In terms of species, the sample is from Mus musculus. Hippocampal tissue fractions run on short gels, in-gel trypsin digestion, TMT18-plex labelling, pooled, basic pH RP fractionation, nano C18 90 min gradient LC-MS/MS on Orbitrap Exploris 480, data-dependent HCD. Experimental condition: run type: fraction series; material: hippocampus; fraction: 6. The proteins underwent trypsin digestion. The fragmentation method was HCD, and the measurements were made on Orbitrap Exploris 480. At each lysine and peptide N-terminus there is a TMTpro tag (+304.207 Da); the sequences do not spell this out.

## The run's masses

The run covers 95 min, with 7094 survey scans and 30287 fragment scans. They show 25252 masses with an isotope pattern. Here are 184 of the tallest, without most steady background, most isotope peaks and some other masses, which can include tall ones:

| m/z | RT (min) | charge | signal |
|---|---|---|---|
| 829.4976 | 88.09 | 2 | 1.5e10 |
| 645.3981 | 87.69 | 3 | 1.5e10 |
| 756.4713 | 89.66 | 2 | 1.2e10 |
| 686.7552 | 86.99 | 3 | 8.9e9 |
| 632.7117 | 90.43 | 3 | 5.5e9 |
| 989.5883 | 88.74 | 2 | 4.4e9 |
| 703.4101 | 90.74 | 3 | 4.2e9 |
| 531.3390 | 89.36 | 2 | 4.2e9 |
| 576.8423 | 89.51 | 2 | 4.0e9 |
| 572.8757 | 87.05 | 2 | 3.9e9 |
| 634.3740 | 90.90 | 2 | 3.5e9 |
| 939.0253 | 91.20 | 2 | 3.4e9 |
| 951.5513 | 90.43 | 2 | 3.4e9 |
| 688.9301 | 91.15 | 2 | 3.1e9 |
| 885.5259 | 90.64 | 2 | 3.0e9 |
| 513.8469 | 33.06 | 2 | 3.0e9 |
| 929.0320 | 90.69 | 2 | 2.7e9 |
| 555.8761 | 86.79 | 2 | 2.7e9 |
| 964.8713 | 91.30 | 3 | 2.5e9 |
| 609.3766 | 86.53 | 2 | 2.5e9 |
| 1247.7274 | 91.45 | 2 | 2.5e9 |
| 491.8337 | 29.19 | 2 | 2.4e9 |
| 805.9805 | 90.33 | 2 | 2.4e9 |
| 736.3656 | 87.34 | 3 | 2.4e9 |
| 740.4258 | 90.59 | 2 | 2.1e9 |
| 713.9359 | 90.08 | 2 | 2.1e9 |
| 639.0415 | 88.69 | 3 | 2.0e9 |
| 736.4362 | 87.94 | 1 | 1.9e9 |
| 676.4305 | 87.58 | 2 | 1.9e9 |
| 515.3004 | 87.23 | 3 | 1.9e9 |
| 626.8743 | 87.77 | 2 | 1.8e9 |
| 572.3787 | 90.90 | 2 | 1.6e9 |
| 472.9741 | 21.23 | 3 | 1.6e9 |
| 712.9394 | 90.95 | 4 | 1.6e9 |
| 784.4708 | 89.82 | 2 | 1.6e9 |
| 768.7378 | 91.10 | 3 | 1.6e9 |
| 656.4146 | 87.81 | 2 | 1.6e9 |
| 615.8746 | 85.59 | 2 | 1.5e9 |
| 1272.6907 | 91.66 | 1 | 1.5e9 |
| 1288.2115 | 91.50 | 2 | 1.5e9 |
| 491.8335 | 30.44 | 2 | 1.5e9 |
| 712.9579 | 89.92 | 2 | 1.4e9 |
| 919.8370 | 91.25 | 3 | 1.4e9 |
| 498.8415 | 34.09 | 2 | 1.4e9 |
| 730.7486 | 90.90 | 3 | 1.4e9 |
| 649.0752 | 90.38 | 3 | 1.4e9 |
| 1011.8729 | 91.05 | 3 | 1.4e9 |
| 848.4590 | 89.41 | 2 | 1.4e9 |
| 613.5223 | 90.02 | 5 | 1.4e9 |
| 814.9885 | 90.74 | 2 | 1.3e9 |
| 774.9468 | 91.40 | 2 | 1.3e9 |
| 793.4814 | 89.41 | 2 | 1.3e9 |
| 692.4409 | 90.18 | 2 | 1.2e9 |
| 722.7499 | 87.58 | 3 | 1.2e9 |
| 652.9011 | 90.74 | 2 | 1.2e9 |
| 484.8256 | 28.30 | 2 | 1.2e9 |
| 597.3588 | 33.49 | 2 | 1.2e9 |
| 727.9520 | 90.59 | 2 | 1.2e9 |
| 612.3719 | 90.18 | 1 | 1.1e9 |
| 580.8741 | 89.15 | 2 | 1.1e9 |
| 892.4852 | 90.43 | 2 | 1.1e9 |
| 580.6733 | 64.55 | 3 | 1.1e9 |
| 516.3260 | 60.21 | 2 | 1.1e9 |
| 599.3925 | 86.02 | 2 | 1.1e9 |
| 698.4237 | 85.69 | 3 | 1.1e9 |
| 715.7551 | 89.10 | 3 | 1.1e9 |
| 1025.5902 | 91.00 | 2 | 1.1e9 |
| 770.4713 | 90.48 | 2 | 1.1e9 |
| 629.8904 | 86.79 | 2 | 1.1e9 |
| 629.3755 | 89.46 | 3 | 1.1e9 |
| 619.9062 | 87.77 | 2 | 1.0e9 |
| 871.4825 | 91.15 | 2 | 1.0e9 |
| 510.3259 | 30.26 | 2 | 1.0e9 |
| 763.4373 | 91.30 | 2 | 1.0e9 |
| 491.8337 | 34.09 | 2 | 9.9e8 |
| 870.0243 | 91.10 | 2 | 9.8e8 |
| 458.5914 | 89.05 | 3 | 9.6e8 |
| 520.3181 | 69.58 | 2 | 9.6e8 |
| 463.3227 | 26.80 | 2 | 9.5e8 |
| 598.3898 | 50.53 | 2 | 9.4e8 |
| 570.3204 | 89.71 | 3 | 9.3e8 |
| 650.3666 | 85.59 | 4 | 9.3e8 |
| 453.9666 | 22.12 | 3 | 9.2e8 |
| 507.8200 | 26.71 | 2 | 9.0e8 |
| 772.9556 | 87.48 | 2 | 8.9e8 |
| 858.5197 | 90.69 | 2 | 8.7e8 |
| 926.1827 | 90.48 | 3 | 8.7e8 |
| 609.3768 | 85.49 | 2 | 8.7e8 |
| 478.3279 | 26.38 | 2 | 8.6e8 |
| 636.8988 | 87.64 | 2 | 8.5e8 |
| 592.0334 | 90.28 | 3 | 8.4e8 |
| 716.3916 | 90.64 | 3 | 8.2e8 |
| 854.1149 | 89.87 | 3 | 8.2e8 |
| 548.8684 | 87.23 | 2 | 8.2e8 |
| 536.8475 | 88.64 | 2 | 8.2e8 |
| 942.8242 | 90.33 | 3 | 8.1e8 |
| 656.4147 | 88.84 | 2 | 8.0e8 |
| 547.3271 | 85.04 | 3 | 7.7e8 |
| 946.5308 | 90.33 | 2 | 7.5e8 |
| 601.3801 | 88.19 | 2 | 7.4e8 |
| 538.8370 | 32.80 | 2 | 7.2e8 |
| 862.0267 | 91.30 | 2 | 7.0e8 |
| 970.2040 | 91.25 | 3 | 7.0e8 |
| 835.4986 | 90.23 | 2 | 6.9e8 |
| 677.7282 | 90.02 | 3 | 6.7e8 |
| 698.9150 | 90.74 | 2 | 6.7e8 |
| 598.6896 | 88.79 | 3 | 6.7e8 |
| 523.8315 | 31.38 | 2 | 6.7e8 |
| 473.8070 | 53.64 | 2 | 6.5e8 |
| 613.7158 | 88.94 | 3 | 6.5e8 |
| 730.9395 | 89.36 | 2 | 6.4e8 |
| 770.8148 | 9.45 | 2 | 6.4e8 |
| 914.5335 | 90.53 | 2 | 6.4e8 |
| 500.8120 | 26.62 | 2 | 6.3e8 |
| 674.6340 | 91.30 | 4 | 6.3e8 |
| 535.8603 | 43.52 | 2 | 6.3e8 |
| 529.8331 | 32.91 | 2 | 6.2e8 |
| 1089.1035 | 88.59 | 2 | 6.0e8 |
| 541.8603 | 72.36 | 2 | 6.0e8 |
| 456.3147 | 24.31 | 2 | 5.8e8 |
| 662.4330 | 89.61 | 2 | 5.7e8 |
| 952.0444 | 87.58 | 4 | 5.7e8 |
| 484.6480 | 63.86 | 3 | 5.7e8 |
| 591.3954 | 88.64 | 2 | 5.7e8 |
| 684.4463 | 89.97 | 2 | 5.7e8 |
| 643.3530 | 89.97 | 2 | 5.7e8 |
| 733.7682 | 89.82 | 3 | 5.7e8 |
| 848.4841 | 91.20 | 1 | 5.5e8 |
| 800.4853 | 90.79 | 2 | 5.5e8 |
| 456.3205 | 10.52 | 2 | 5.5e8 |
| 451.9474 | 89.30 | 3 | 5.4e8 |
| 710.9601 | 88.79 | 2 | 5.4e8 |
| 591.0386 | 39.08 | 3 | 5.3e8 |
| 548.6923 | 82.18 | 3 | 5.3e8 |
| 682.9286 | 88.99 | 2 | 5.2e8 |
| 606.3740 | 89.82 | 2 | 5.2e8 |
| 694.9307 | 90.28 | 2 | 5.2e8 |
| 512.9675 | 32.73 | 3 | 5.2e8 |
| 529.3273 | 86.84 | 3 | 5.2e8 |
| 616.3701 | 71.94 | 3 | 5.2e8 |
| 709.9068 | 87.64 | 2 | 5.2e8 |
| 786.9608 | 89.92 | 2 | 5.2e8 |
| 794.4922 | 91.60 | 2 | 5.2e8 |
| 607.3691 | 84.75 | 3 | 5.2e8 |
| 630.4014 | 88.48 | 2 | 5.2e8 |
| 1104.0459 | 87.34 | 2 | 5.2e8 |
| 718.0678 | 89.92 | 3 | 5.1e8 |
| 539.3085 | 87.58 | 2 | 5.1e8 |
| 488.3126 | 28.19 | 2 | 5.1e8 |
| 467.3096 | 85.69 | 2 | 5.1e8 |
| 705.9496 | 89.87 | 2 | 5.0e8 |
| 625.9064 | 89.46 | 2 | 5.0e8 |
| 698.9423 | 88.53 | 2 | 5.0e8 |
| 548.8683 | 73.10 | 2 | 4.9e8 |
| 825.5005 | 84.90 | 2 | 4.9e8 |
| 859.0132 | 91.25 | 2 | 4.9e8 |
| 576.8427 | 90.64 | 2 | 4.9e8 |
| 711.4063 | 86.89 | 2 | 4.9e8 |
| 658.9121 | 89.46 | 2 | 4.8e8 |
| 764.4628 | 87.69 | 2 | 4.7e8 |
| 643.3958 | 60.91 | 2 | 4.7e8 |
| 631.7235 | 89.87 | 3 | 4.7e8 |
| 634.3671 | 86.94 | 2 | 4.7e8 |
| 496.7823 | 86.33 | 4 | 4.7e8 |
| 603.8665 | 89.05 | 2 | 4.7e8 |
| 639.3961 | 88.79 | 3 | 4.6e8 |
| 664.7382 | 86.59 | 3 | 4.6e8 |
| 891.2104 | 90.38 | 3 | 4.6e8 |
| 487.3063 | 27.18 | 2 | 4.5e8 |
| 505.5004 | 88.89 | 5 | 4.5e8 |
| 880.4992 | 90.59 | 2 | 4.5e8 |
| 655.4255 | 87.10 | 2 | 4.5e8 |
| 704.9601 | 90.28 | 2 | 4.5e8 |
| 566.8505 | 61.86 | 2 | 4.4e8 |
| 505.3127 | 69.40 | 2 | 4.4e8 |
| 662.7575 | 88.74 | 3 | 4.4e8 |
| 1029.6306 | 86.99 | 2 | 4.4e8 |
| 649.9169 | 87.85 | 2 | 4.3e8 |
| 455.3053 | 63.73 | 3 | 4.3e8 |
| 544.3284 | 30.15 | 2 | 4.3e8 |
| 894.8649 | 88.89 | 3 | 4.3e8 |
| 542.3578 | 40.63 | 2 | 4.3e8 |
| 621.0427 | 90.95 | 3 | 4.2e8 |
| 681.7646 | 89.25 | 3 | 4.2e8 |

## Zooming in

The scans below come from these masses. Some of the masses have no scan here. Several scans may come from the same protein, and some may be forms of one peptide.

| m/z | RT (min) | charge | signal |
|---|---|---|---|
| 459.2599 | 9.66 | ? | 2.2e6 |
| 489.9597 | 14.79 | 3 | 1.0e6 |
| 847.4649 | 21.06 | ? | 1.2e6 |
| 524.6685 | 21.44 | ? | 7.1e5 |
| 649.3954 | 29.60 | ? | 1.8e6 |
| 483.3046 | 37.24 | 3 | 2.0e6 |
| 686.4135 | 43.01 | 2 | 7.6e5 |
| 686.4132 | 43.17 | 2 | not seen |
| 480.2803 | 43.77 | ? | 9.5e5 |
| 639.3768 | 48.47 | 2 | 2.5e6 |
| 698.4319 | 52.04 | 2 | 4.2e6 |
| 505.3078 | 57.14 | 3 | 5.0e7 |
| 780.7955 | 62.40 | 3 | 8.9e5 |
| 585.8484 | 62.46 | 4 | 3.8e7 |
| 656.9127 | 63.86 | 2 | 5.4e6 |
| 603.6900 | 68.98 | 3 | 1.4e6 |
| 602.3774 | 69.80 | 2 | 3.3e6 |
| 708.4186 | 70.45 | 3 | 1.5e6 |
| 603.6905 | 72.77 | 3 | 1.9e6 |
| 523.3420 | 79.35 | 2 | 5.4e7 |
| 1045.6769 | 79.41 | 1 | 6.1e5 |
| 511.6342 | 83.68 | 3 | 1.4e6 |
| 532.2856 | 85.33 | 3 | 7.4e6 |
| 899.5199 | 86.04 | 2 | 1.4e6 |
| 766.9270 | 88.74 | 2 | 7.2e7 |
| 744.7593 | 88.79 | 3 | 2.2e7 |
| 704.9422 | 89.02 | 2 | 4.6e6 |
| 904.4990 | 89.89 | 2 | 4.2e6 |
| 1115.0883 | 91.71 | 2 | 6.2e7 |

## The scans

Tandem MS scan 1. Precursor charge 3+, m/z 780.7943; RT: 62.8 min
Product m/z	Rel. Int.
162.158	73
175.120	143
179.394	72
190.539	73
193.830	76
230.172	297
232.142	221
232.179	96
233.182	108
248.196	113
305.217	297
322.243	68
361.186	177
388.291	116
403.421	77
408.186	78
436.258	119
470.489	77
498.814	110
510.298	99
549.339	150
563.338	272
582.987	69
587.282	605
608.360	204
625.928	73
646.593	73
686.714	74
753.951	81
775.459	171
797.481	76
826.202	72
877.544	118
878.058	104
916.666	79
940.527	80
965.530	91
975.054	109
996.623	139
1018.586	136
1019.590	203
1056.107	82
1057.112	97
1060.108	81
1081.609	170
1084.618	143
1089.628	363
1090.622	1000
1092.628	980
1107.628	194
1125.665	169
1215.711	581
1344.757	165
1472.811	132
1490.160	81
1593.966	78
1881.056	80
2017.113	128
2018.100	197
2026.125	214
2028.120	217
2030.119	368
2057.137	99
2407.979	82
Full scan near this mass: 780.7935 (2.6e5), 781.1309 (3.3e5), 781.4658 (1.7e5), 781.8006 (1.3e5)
Best hit: MKQEPVKPEEGR, 99%
Labelled peaks:
m/z 175.120: y1
m/z 232.142: y2
m/z 305.217: tag ion
m/z 361.186: y3
m/z 436.258: b1
m/z 498.814: b3^2
m/z 510.298: y6^2
m/z 563.338: b4^2
m/z 587.282: y5
m/z 608.360: y8^2
m/z 877.544: b7^2
m/z 996.623: b3
m/z 1019.590: y6
m/z 1125.665: b4
m/z 1215.711: y8
m/z 1344.757: y9
m/z 1472.811: y10

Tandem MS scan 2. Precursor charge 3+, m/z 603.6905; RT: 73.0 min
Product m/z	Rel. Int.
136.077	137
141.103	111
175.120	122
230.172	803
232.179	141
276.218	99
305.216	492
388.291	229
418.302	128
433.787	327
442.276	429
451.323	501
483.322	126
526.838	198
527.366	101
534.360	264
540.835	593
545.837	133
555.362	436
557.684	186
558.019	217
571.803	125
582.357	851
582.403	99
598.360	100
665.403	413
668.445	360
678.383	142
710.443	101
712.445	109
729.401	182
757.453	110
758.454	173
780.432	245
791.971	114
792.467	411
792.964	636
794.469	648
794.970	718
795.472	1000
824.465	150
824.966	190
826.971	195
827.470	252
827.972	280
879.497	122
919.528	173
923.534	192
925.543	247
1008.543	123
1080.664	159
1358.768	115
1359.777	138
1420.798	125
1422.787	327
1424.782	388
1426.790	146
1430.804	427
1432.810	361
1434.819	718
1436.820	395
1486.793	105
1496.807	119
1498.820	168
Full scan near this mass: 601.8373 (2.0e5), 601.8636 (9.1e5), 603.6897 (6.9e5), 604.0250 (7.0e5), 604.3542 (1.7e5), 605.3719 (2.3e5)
Best hit: KEVDM(ox)MK, 60%; or KEVDMM(ox)K, 35%
Labelled peaks, assuming the first:
m/z 305.216: tag ion
m/z 433.787: b2^2
m/z 451.323: y1
m/z 483.322: b3^2
m/z 540.835: b4^2
m/z 582.357: p-CH4SO^3
m/z 665.403: y3-CH4SO
m/z 729.401: y3
m/z 780.432: y4-CH4SO
m/z 879.497: y5-CH4SO
m/z 1008.543: y6-CH4SO
m/z 1080.664: b4

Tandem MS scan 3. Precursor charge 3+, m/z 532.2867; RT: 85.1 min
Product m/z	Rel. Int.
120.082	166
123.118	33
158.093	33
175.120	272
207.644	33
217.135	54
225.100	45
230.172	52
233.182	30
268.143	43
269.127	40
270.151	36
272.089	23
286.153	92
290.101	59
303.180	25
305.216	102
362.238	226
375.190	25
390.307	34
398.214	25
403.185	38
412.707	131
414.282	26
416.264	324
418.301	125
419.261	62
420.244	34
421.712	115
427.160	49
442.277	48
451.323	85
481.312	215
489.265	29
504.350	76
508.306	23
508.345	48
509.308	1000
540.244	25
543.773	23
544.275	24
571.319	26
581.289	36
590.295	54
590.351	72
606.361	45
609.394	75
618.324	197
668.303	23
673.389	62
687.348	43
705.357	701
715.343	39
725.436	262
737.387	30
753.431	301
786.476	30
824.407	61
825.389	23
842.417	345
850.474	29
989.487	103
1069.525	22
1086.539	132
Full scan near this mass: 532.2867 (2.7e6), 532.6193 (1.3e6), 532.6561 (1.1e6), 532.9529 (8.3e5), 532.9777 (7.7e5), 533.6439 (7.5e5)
Best hit: GFPFHSSDIQR, 99%
Labelled peaks:
m/z 120.082: imm(F)
m/z 158.093: y1-NH3
m/z 175.120: y1
m/z 225.100: HS internal
m/z 272.089: SSD-H2O internal
m/z 286.153: y2-NH3
m/z 290.101: SSD internal
m/z 303.180: y2
m/z 305.216: tag ion
m/z 362.238: b1
m/z 403.185: SSDI internal
m/z 412.707: y7-H2O^2
m/z 416.264: y3
m/z 421.712: y7^2
m/z 427.160: HSSD internal
m/z 481.312: a2
m/z 489.265: b6^2
m/z 509.308: b2
m/z 543.773: y9^2
m/z 544.275: y9^2 M+1
m/z 581.289: b8-H2O^2
m/z 590.295: b8^2
m/z 606.361: b3
m/z 618.324: y5
m/z 687.348: y6-H2O
m/z 705.357: y6
m/z 725.436: a4
m/z 753.431: b4
m/z 824.407: y7-H2O
m/z 825.389: y7-NH3
m/z 842.417: y7
m/z 989.487: y8
m/z 1086.539: y9

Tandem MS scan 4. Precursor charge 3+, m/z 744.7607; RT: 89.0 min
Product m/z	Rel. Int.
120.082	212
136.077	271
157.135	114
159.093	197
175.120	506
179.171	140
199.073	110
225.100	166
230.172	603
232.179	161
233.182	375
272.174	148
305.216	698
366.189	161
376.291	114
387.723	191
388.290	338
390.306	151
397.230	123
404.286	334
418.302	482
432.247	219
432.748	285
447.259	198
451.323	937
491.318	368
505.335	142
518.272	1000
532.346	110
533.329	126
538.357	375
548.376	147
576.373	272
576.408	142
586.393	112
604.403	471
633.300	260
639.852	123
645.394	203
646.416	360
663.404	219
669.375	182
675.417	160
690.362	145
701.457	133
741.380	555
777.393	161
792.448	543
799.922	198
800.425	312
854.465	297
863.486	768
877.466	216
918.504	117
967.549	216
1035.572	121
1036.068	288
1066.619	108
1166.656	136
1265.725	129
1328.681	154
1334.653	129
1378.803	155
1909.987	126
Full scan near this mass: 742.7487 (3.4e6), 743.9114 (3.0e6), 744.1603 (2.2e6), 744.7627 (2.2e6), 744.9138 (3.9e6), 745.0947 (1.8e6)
Best hit: GTYDILVTKDNQTR, 90%
Labelled peaks:
m/z 136.077: imm(Y)
m/z 175.120: y1
m/z 305.216: tag ion
m/z 518.272: y4
m/z 633.300: y5
m/z 741.380: b4
m/z 854.465: b5
m/z 967.549: b6
m/z 1066.619: b7
m/z 1166.656: y7
m/z 1265.725: y8
m/z 1378.803: y9

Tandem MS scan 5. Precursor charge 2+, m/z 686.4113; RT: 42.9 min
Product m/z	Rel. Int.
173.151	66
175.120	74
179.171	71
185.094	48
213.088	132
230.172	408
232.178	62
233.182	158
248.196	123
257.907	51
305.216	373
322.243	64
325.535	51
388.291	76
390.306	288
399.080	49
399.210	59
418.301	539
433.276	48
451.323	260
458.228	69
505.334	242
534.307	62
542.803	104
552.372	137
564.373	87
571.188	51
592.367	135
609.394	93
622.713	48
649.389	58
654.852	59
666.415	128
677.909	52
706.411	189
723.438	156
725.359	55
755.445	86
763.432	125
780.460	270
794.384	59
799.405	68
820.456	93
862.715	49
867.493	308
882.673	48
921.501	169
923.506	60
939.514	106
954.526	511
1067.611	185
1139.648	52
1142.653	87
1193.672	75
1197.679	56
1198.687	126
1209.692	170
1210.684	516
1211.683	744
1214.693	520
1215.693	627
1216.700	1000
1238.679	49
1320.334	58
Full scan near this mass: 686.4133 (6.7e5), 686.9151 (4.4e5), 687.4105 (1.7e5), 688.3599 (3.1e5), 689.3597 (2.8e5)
Best hit: LSSGGGGTK, 99%
Labelled peaks:
m/z 305.216: tag ion
m/z 390.306: a1
m/z 418.301: b1
m/z 451.323: y1
m/z 505.334: b2
m/z 552.372: y2
m/z 564.373: a3
m/z 592.367: b3
m/z 609.394: y3
m/z 649.389: b4
m/z 666.415: y4
m/z 706.411: b5
m/z 723.438: y5
m/z 763.432: b6
m/z 780.460: y6
m/z 820.456: b7
m/z 867.493: y7
m/z 921.501: b8
m/z 954.526: y8

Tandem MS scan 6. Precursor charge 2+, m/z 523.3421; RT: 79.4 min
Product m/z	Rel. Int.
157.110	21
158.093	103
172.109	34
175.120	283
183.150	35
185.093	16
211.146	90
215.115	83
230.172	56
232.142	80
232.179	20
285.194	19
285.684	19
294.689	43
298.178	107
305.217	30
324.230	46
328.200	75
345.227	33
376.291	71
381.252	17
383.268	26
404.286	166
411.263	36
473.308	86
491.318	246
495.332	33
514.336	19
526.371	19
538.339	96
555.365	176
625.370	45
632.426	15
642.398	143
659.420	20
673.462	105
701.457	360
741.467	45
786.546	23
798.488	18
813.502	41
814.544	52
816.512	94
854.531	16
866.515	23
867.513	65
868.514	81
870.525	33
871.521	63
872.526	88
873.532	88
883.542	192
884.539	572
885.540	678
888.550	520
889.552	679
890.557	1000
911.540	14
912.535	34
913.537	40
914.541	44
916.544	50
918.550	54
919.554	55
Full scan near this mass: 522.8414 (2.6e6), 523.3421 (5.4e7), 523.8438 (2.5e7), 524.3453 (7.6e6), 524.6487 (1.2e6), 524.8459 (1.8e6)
Best hit: VSPLIGR, 95%
Labelled peaks:
m/z 157.110: y1-H2O
m/z 158.093: y1-NH3
m/z 175.120: y1
m/z 215.115: y2-NH3
m/z 232.142: y2
m/z 298.178: SPL internal
m/z 305.217: tag ion
m/z 324.230: PLI internal
m/z 328.200: y3-NH3
m/z 345.227: y3
m/z 376.291: a1
m/z 381.252: PLIG internal
m/z 404.286: b1
m/z 411.263: SPLI internal
m/z 473.308: b2-H2O
m/z 491.318: b2
m/z 514.336: p-H2O^2
m/z 538.339: y5-NH3
m/z 555.365: y5
m/z 625.370: y6-NH3
m/z 642.398: y6
m/z 673.462: a4
m/z 701.457: b4
m/z 786.546: a5
m/z 814.544: b5

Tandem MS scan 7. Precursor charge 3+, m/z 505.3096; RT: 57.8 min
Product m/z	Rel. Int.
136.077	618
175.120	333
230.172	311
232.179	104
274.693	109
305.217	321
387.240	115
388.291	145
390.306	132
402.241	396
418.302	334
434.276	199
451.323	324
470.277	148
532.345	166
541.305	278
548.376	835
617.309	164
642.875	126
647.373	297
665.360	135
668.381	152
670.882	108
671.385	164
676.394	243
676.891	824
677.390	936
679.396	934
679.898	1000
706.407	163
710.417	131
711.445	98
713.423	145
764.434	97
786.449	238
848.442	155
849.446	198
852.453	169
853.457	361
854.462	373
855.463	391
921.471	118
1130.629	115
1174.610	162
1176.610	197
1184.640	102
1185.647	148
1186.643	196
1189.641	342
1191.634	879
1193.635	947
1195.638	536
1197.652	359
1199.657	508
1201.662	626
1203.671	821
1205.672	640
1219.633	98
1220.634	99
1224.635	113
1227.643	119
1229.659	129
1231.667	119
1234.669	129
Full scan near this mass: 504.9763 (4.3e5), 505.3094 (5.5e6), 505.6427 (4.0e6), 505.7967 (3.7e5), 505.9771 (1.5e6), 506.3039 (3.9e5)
Best hit: LNDRYPK, 99%
Labelled peaks:
m/z 136.077: imm(Y)
m/z 274.693: y2^2
m/z 305.217: tag ion
m/z 390.306: a1
m/z 402.241: b4^2
m/z 418.302: b1
m/z 434.276: y4^2
m/z 451.323: y1
m/z 532.345: b2
m/z 548.376: y2
m/z 647.373: b3
m/z 711.445: y3
m/z 786.449: b4-NH3

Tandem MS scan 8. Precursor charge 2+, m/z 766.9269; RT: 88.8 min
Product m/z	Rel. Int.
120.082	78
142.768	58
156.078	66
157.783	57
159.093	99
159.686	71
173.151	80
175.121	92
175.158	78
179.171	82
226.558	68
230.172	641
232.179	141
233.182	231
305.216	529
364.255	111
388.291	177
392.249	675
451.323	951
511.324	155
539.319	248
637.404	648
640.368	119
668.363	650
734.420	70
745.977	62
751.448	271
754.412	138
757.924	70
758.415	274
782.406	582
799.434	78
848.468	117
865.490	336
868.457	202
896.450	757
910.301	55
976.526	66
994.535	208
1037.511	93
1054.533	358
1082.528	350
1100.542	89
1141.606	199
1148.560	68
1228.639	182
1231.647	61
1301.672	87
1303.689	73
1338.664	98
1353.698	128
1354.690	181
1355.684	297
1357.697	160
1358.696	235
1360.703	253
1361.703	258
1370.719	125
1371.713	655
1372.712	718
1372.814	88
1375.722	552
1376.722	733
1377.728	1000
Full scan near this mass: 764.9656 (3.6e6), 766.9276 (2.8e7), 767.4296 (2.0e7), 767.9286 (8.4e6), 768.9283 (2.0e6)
Best hit: SFENNWK, 99%
Labelled peaks:
m/z 120.082: imm(F)
m/z 159.093: imm(W)
m/z 305.216: tag ion
m/z 364.255: a1
m/z 392.249: b1
m/z 451.323: y1
m/z 511.324: a2
m/z 539.319: b2
m/z 637.404: y2
m/z 640.368: a3
m/z 668.363: b3
m/z 734.420: y3-NH3
m/z 751.448: y3
m/z 754.412: a4
m/z 757.924: p-H2O^2
m/z 758.415: p-NH3^2
m/z 782.406: b4
m/z 848.468: y4-NH3
m/z 865.490: y4
m/z 868.457: a5
m/z 896.450: b5
m/z 976.526: y5-H2O
m/z 994.535: y5
m/z 1054.533: a6
m/z 1082.528: b6
m/z 1141.606: y6

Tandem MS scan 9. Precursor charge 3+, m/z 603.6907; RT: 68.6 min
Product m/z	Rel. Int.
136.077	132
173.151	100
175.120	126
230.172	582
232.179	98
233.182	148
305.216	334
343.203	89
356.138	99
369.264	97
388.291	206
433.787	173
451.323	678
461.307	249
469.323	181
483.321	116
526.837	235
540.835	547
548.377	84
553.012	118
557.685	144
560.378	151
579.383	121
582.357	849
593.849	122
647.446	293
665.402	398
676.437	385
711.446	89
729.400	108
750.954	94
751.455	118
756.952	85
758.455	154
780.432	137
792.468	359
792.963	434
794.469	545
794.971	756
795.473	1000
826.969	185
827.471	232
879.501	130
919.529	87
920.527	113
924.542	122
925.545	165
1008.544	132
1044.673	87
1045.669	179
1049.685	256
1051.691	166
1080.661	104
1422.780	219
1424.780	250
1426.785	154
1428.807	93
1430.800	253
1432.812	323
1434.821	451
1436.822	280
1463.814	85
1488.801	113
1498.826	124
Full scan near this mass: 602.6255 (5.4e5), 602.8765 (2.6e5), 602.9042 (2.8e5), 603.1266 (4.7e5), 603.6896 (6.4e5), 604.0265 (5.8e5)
Best hit: KEVDM(ox)MK, 90%; or KVEDM(ox)MK, 5%
Labelled peaks, assuming the first:
m/z 305.216: tag ion
m/z 369.264: b1^2
m/z 433.787: b2^2
m/z 451.323: y1
m/z 483.321: b3^2
m/z 540.835: b4^2
m/z 582.357: p-CH4SO^3
m/z 665.402: y3-CH4SO
m/z 729.400: y3
m/z 780.432: y4-CH4SO
m/z 879.501: y5-CH4SO
m/z 1008.544: y6-CH4SO
m/z 1080.661: b4

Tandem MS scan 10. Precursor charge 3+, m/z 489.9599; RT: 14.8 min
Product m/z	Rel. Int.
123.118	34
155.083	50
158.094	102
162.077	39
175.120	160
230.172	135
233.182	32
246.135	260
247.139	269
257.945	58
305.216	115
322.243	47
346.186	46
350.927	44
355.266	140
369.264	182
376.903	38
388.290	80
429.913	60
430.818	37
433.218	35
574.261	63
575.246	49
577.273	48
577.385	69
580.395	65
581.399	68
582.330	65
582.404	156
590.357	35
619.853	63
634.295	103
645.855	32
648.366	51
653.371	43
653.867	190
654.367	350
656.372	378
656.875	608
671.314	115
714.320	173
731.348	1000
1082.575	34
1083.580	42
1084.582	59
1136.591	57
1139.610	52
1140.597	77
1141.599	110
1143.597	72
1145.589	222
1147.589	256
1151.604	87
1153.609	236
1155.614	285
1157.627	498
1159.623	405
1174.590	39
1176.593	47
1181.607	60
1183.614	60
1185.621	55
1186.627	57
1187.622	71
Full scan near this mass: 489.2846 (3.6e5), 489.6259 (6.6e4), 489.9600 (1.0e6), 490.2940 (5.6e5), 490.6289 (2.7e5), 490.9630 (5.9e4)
Best hit: KPGGSSGGGR, 99%
Labelled peaks:
m/z 158.094: y1-NH3
m/z 175.120: y1
m/z 305.216: tag ion
m/z 346.186: y4
m/z 369.264: b1^2
m/z 433.218: y5
m/z 577.273: y7
m/z 590.357: b7^2
m/z 634.295: y8
m/z 714.320: y9-NH3
m/z 731.348: y9

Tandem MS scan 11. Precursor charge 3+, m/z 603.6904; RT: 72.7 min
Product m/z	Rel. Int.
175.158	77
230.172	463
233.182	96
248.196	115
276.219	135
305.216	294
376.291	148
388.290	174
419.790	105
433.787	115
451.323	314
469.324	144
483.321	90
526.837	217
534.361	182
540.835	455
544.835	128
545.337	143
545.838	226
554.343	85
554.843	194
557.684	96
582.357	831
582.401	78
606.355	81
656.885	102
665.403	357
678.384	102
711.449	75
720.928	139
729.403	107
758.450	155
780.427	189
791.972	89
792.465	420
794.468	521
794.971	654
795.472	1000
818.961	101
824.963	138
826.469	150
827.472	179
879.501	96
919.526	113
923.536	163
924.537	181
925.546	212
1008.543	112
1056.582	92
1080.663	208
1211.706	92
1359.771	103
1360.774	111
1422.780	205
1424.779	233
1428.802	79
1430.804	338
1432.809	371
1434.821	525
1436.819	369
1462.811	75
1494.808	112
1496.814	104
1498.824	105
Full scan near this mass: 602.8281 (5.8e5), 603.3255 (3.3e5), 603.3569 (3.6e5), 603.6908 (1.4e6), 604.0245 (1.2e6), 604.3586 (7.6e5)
The same precursor as scan 9, but 4 min later. The peaks in common include that scan's b2^2, b3^2, b4, b4^2, y1 and y3.
Best hit: KEVDM(ox)MK, 55%; or KEVDMM(ox)K, 40%
Labelled peaks, assuming the first:
m/z 305.216: tag ion
m/z 433.787: b2^2
m/z 451.323: y1
m/z 483.321: b3^2
m/z 540.835: b4^2
m/z 582.357: p-CH4SO^3
m/z 665.403: y3-CH4SO
m/z 729.403: y3
m/z 780.427: y4-CH4SO
m/z 879.501: y5-CH4SO
m/z 1008.543: y6-CH4SO
m/z 1080.663: b4

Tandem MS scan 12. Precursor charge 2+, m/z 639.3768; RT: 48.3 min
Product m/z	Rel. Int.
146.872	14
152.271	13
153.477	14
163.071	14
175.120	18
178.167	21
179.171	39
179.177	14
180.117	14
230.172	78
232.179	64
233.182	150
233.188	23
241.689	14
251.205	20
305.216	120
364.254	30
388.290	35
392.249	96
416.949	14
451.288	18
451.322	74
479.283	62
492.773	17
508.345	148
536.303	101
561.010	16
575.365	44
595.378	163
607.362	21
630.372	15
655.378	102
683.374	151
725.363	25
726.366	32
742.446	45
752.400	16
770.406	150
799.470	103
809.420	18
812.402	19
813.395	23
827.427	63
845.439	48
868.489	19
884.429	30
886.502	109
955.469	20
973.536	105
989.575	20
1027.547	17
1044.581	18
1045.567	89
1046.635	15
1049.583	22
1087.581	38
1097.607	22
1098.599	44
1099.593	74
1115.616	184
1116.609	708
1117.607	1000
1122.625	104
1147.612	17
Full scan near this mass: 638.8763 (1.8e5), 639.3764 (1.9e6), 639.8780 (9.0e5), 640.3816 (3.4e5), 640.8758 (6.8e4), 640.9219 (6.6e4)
Best hit: SSGFSGK, 99%
Labelled peaks:
m/z 305.216: tag ion
m/z 364.254: a1
m/z 392.249: b1
m/z 451.288: a2
m/z 451.322: y1
m/z 479.283: b2
m/z 508.345: y2
m/z 536.303: b3
m/z 595.378: y3
m/z 630.372: p-H2O^2
m/z 655.378: a4
m/z 683.374: b4
m/z 742.446: y4
m/z 752.400: b5-H2O
m/z 770.406: b5
m/z 799.470: y5
m/z 809.420: b6-H2O
m/z 827.427: b6
m/z 868.489: y6-H2O
m/z 886.502: y6

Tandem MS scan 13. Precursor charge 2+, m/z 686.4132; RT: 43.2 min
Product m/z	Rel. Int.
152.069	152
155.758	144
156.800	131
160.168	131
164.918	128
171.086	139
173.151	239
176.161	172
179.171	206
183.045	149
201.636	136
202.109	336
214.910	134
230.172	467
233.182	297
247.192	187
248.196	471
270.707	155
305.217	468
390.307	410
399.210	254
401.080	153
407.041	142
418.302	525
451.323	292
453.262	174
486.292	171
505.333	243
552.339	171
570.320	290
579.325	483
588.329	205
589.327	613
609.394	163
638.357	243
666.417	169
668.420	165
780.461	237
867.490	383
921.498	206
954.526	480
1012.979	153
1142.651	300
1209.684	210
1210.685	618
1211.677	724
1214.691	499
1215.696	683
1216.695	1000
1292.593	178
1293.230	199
The same precursor as scan 5 and at about the same time. Shared peaks include scan 5's b2, b8, y1, y3, y4, y6, y7 and y8.
Best hit: LSSGGGGTK, 99%
Labelled peaks:
m/z 305.217: tag ion
m/z 390.307: a1
m/z 418.302: b1
m/z 451.323: y1
m/z 505.333: b2
m/z 609.394: y3
m/z 666.417: y4
m/z 780.461: y6
m/z 867.490: y7
m/z 921.498: b8
m/z 954.526: y8

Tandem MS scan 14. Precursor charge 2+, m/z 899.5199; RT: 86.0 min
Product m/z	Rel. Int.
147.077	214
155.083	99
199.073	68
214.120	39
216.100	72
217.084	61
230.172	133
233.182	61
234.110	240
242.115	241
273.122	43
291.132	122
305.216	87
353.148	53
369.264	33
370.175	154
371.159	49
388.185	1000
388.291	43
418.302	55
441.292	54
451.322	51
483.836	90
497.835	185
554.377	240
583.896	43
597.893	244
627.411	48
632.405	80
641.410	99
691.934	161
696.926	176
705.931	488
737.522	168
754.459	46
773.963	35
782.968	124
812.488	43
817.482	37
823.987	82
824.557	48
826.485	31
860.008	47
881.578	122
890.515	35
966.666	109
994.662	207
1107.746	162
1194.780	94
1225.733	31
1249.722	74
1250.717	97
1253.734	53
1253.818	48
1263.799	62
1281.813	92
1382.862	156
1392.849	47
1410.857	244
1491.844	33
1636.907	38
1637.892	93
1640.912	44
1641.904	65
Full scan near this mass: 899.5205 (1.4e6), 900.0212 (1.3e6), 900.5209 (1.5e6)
Best hit: KSGILSSEPGSQ, 99%
Labelled peaks:
m/z 147.077: y1
m/z 155.083: PG internal
m/z 216.100: y2-H2O
m/z 217.084: y2-NH3
m/z 234.110: y2
m/z 242.115: PGS internal
m/z 273.122: y3-H2O
m/z 291.132: y3
m/z 305.216: tag ion
m/z 370.175: y4-H2O
m/z 371.159: y4-NH3
m/z 388.185: y4
m/z 597.893: b6^2
m/z 632.405: b7-H2O^2
m/z 641.410: b7^2
m/z 696.926: b8-H2O^2
m/z 705.931: b8^2
m/z 737.522: b1
m/z 754.459: b9^2
m/z 773.963: b10-H2O^2
m/z 782.968: b10^2
m/z 817.482: b11-H2O^2
m/z 824.557: b2
m/z 826.485: b11^2
m/z 881.578: b3
m/z 890.515: p-H2O^2
m/z 966.666: a4
m/z 994.662: b4
m/z 1107.746: b5
m/z 1194.780: b6
m/z 1253.818: a7
m/z 1263.799: b7-H2O
m/z 1281.813: b7
m/z 1382.862: a8
m/z 1392.849: b8-H2O
m/z 1410.857: b8

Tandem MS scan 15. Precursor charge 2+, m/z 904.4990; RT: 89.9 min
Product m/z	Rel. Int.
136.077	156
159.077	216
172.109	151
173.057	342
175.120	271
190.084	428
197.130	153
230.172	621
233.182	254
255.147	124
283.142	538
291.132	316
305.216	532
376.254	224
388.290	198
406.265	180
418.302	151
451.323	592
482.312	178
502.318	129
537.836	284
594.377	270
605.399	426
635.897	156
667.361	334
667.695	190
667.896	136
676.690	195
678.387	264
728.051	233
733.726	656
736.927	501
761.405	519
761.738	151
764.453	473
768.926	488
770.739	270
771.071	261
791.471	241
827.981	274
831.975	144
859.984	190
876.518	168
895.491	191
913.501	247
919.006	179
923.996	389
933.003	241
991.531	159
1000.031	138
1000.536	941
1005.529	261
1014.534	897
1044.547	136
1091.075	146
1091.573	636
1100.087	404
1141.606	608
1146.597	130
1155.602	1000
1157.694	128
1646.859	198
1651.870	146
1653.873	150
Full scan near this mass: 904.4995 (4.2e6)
Best hit: TVSFSSMPSEK, 90%
Labelled peaks:
m/z 305.216: tag ion
m/z 406.265: b1
m/z 451.323: y1
m/z 764.453: y4
m/z 895.491: y5
m/z 913.501: b6
m/z 1044.547: b7
m/z 1141.606: b8

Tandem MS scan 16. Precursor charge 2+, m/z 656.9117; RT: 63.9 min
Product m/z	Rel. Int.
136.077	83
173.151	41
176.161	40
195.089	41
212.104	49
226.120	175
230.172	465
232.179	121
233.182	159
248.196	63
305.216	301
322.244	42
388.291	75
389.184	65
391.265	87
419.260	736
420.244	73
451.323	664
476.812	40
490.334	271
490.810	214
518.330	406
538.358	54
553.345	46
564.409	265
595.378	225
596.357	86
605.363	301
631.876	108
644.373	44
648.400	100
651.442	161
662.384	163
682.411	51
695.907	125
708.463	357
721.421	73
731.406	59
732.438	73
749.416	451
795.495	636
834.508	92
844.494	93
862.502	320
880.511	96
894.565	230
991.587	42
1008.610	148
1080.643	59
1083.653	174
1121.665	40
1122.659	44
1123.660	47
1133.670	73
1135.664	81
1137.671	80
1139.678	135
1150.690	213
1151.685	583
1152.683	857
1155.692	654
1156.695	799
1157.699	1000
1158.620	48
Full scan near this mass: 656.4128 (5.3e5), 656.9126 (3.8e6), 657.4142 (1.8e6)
Best hit: NVSGSLK, 99%
Labelled peaks:
m/z 305.216: tag ion
m/z 391.265: a1
m/z 419.260: b1
m/z 451.323: y1
m/z 490.334: a2
m/z 518.330: b2
m/z 564.409: y2
m/z 605.363: b3
m/z 644.373: b4-H2O
m/z 648.400: p-NH3^2
m/z 651.442: y3
m/z 662.384: b4
m/z 708.463: y4
m/z 721.421: a5
m/z 731.406: b5-H2O
m/z 749.416: b5
m/z 795.495: y5
m/z 834.508: a6
m/z 844.494: b6-H2O
m/z 862.502: b6
m/z 894.565: y6

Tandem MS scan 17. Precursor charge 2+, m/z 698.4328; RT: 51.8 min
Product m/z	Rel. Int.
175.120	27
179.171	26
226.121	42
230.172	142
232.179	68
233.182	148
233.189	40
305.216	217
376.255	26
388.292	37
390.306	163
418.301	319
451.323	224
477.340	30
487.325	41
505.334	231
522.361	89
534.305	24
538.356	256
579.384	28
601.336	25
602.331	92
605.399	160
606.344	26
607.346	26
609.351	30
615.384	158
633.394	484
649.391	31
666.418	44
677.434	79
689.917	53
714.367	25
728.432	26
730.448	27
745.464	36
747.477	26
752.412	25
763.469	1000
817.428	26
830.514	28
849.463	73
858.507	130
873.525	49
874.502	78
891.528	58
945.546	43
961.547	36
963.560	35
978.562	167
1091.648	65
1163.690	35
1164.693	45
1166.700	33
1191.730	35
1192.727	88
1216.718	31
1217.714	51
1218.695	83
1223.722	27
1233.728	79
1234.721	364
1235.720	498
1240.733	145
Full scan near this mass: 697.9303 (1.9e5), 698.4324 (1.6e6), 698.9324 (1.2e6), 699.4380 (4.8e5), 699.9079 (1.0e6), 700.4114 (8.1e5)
Best hit: LSQPQSK, 99%
Labelled peaks:
m/z 226.121: QP internal
m/z 305.216: tag ion
m/z 390.306: a1
m/z 418.301: b1
m/z 451.323: y1
m/z 477.340: a2
m/z 487.325: b2-H2O
m/z 505.334: b2
m/z 538.356: y2
m/z 605.399: a3
m/z 615.384: b3-H2O
m/z 633.394: b3
m/z 649.391: y3-NH3
m/z 666.418: y3
m/z 689.917: p-NH3^2
m/z 730.448: b4
m/z 745.464: y4-H2O
m/z 763.469: y4
m/z 830.514: a5
m/z 858.507: b5
m/z 873.525: y5-H2O
m/z 874.502: y5-NH3
m/z 891.528: y5
m/z 945.546: b6
m/z 978.562: y6

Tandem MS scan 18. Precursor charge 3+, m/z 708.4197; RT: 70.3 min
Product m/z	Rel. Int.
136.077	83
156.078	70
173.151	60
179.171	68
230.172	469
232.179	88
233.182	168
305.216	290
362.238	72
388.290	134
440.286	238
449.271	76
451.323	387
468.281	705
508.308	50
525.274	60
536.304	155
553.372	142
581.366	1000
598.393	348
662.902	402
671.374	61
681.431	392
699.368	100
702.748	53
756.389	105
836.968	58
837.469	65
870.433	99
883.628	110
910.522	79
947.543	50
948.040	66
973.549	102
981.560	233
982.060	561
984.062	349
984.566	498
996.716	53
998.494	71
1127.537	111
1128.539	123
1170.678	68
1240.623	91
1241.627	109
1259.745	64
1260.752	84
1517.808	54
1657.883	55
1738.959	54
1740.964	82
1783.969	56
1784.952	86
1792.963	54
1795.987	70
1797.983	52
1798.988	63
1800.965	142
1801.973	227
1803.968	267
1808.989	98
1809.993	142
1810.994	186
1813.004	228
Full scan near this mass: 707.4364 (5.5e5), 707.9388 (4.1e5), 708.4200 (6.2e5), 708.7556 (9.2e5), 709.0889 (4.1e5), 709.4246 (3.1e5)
Best hit: GSSYGNQELKK, 99%
Labelled peaks:
m/z 136.077: imm(Y)
m/z 305.216: tag ion
m/z 362.238: b1
m/z 449.271: b2
m/z 451.323: y1
m/z 508.308: a3
m/z 536.304: b3
m/z 671.374: a4
m/z 699.368: b4
m/z 702.748: p-NH3^3
m/z 756.389: b5
m/z 836.968: b10^2
m/z 837.469: b10^2 M+1
m/z 870.433: b6
m/z 883.628: y2
m/z 996.716: y3
m/z 998.494: b7
m/z 1127.537: b8
m/z 1128.539: b8 M+1
m/z 1240.623: b9
m/z 1241.627: b9 M+1

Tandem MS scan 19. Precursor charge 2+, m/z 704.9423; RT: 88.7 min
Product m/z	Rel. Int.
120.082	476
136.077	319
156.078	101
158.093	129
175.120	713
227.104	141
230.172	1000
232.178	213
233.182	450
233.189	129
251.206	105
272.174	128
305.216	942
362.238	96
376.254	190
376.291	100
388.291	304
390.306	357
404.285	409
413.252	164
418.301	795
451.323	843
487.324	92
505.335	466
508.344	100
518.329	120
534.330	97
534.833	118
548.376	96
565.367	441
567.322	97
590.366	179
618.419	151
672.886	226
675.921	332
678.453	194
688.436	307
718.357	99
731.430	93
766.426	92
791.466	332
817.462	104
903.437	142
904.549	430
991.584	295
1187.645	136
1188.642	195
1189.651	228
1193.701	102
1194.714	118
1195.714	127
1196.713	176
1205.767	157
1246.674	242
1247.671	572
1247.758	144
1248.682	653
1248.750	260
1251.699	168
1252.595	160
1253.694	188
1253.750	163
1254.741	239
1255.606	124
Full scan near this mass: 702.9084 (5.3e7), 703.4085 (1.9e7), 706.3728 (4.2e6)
Best hit: ISIPENK, 55%
Labelled peaks:
m/z 305.216: tag ion
m/z 390.306: a1
m/z 418.301: b1
m/z 451.323: y1
m/z 487.324: b2-H2O
m/z 505.335: b2
m/z 565.367: y2
m/z 618.419: b3
m/z 791.466: y4
m/z 904.549: y5
m/z 991.584: y6

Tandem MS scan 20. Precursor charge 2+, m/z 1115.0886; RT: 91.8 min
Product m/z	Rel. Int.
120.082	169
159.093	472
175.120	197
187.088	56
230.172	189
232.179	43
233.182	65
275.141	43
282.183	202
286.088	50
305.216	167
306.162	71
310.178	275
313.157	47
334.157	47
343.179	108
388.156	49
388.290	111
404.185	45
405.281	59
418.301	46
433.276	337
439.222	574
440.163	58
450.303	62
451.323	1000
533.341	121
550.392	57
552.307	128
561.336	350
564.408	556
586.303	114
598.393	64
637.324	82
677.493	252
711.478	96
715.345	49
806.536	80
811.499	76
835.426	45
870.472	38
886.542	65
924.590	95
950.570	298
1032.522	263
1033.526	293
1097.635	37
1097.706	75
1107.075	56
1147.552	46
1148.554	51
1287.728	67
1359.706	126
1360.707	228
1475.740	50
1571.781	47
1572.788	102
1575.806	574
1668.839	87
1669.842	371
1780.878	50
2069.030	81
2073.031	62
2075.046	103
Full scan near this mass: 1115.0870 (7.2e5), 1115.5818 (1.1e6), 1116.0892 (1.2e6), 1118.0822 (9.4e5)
Best hit: QQPPDLVDFAVEYFTR, 99%
Labelled peaks:
m/z 120.082: imm(F)
m/z 175.120: y1
m/z 305.216: tag ion
m/z 405.281: a1
m/z 433.276: b1
m/z 533.341: a2
m/z 561.336: b2
m/z 586.303: y4
m/z 637.324: PPDLVD internal
m/z 715.345: y5
m/z 870.472: b5
m/z 1032.522: y8
m/z 1033.526: y8 M+1
m/z 1147.552: y9
m/z 1148.554: y9 M+1
m/z 1359.706: y11
m/z 1571.781: y13
m/z 1668.839: y14

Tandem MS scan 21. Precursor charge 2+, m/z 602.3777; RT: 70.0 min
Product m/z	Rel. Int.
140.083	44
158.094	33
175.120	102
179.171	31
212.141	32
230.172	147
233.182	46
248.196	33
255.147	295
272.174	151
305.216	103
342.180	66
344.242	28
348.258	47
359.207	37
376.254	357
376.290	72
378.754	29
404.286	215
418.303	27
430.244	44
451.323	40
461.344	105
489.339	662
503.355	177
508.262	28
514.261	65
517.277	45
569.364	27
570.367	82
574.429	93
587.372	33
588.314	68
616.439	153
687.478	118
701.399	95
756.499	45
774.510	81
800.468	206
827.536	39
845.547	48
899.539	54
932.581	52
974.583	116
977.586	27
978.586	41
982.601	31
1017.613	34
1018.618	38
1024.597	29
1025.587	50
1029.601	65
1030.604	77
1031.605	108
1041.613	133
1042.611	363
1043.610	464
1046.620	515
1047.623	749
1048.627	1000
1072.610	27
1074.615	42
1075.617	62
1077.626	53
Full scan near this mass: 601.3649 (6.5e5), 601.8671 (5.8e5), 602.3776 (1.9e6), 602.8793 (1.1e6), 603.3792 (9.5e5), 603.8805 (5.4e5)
Best hit: VVLASASPR, 99%
Labelled peaks:
m/z 158.094: y1-NH3
m/z 175.120: y1
m/z 255.147: y2-NH3
m/z 272.174: y2
m/z 305.216: tag ion
m/z 342.180: y3-NH3
m/z 359.207: y3
m/z 376.290: a1
m/z 404.286: b1
m/z 430.244: y4
m/z 503.355: b2
m/z 517.277: y5
m/z 588.314: y6
m/z 616.439: b3
m/z 687.478: b4
m/z 701.399: y7
m/z 756.499: b5-H2O
m/z 774.510: b5
m/z 800.468: y8
m/z 827.536: b6-H2O
m/z 845.547: b6
m/z 932.581: b7

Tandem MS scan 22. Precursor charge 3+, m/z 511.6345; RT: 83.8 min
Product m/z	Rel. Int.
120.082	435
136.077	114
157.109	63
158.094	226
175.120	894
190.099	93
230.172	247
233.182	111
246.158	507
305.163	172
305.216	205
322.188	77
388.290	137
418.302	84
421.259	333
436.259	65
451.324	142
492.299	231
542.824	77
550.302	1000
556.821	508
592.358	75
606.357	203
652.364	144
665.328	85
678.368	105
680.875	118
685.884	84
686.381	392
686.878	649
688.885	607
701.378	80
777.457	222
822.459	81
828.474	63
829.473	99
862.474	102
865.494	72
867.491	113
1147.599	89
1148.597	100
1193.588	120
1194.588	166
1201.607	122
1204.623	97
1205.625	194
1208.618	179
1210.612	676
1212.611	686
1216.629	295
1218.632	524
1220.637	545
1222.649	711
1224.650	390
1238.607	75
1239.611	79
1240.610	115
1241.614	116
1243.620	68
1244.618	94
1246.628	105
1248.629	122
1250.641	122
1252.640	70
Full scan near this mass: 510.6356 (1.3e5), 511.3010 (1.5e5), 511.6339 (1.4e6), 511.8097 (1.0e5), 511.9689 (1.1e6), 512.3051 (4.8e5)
Best hit: MKDEVFR, 99%
Labelled peaks:
m/z 120.082: imm(F)
m/z 157.109: y1-H2O
m/z 158.094: y1-NH3
m/z 175.120: y1
m/z 305.163: y2-NH3
m/z 305.216: tag ion
m/z 322.188: y2
m/z 421.259: y3
m/z 436.259: b1
m/z 492.299: b3^2
m/z 550.302: y4
m/z 556.821: b4^2
m/z 606.357: b5^2
m/z 665.328: y5

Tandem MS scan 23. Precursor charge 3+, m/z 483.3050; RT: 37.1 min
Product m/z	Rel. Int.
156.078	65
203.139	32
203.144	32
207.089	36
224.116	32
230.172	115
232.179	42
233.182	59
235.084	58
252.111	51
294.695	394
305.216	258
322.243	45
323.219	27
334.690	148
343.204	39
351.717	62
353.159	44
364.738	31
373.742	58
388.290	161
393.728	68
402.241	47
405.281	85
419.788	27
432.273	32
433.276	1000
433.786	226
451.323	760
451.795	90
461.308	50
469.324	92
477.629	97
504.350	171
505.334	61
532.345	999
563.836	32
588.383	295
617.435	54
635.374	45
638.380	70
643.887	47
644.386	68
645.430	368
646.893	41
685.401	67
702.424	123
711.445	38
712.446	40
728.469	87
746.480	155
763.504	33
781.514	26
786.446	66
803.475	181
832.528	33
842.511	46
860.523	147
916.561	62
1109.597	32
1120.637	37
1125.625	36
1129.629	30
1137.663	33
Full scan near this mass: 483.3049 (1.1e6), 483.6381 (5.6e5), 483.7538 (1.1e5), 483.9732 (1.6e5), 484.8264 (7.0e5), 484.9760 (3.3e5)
Best hit: QVITNHK, 99%
Labelled peaks:
m/z 224.116: NH-CO internal
m/z 252.111: NH internal
m/z 294.695: y2^2
m/z 305.216: tag ion
m/z 343.204: y3-NH3^2
m/z 351.717: y3^2
m/z 353.159: TNH internal
m/z 393.728: y4-NH3^2
m/z 402.241: y4^2
m/z 405.281: a1
m/z 433.276: b1
m/z 451.323: y1
m/z 477.629: p-NH3^3
m/z 504.350: a2
m/z 532.345: b2
m/z 588.383: y2
m/z 617.435: a3
m/z 645.430: b3
m/z 685.401: y3-NH3
m/z 702.424: y3
m/z 728.469: b4-H2O
m/z 746.480: b4
m/z 786.446: y4-NH3
m/z 803.475: y4
m/z 832.528: a5
m/z 842.511: b5-H2O
m/z 860.523: b5
m/z 916.561: y5

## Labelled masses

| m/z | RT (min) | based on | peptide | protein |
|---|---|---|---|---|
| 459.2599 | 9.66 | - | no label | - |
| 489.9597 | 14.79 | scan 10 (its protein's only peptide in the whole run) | KPGGSSGGGR | Slco3a1 (rests on one peptide) |
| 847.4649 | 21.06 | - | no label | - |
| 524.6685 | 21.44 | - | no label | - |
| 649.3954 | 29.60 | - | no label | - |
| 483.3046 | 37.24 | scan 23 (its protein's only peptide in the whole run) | QVITNHK | Med25 (rests on one peptide) |
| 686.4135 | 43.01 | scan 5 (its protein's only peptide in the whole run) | LSSGGGGTK | Smg1 (rests on one peptide) |
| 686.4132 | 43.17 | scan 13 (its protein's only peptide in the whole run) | LSSGGGGTK | Smg1 (rests on one peptide) |
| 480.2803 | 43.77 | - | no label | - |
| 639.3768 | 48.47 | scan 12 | SSGFSGK | Ddx46 |
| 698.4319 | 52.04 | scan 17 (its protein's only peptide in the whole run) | LSQPQSK | Nkiras1 (rests on one peptide) |
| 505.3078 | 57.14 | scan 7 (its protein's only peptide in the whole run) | LNDRYPK | Tubg1 (or a close relative) (rests on one peptide) |
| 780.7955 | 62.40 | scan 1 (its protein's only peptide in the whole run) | MKQEPVKPEEGR | Rhoa (rests on one peptide) |
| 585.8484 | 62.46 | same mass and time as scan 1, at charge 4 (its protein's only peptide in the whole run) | MKQEPVKPEEGR | Rhoa (rests on one peptide) |
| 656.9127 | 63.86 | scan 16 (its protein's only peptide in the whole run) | NVSGSLK | Stk4 (rests on one peptide) |
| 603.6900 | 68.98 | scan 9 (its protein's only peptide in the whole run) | KEVDM(ox)MK | Ddah1 (rests on one peptide) |
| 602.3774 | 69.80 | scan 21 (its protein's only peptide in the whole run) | VVLASASPR | Uncharacterized protein (Q9D927) (rests on one peptide) |
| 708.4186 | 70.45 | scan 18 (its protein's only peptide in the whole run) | GSSYGNQELKK | Agpat3 (rests on one peptide) |
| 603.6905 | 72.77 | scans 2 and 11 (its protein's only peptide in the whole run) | KEVDM(ox)MK (site uncertain) | Ddah1 (rests on one peptide) |
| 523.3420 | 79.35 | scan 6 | VSPLIGR | Sfxn1 |
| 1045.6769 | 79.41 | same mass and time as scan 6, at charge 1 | VSPLIGR | Sfxn1 |
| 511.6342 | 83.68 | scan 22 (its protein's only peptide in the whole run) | MKDEVFR | Pla2g6 (rests on one peptide) |
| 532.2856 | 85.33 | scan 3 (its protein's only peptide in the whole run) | GFPFHSSDIQR | Aplp1 (rests on one peptide) |
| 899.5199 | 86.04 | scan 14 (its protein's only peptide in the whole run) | KSGILSSEPGSQ | Dock5 (rests on one peptide) |
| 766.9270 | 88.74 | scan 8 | SFENNWK | Pfkl |
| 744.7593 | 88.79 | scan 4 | GTYDILVTKDNQTR | Prkar2a |
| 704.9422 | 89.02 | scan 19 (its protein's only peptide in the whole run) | ISIPENK (uncertain) | Casp8ap2, if the peptide is right (rests on one peptide) |
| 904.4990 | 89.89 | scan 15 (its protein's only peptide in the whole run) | TVSFSSMPSEK | Plcl1 (rests on one peptide) |
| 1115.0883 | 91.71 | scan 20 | QQPPDLVDFAVEYFTR | Prkar2a |

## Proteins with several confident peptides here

- Scans 4 and 20: 2 peptides of cAMP-dependent protein kinase type II-alpha regulatory subunit (Prkar2a, P12367). These scans cover residues 23-38 and 179-192 of its 401 residues.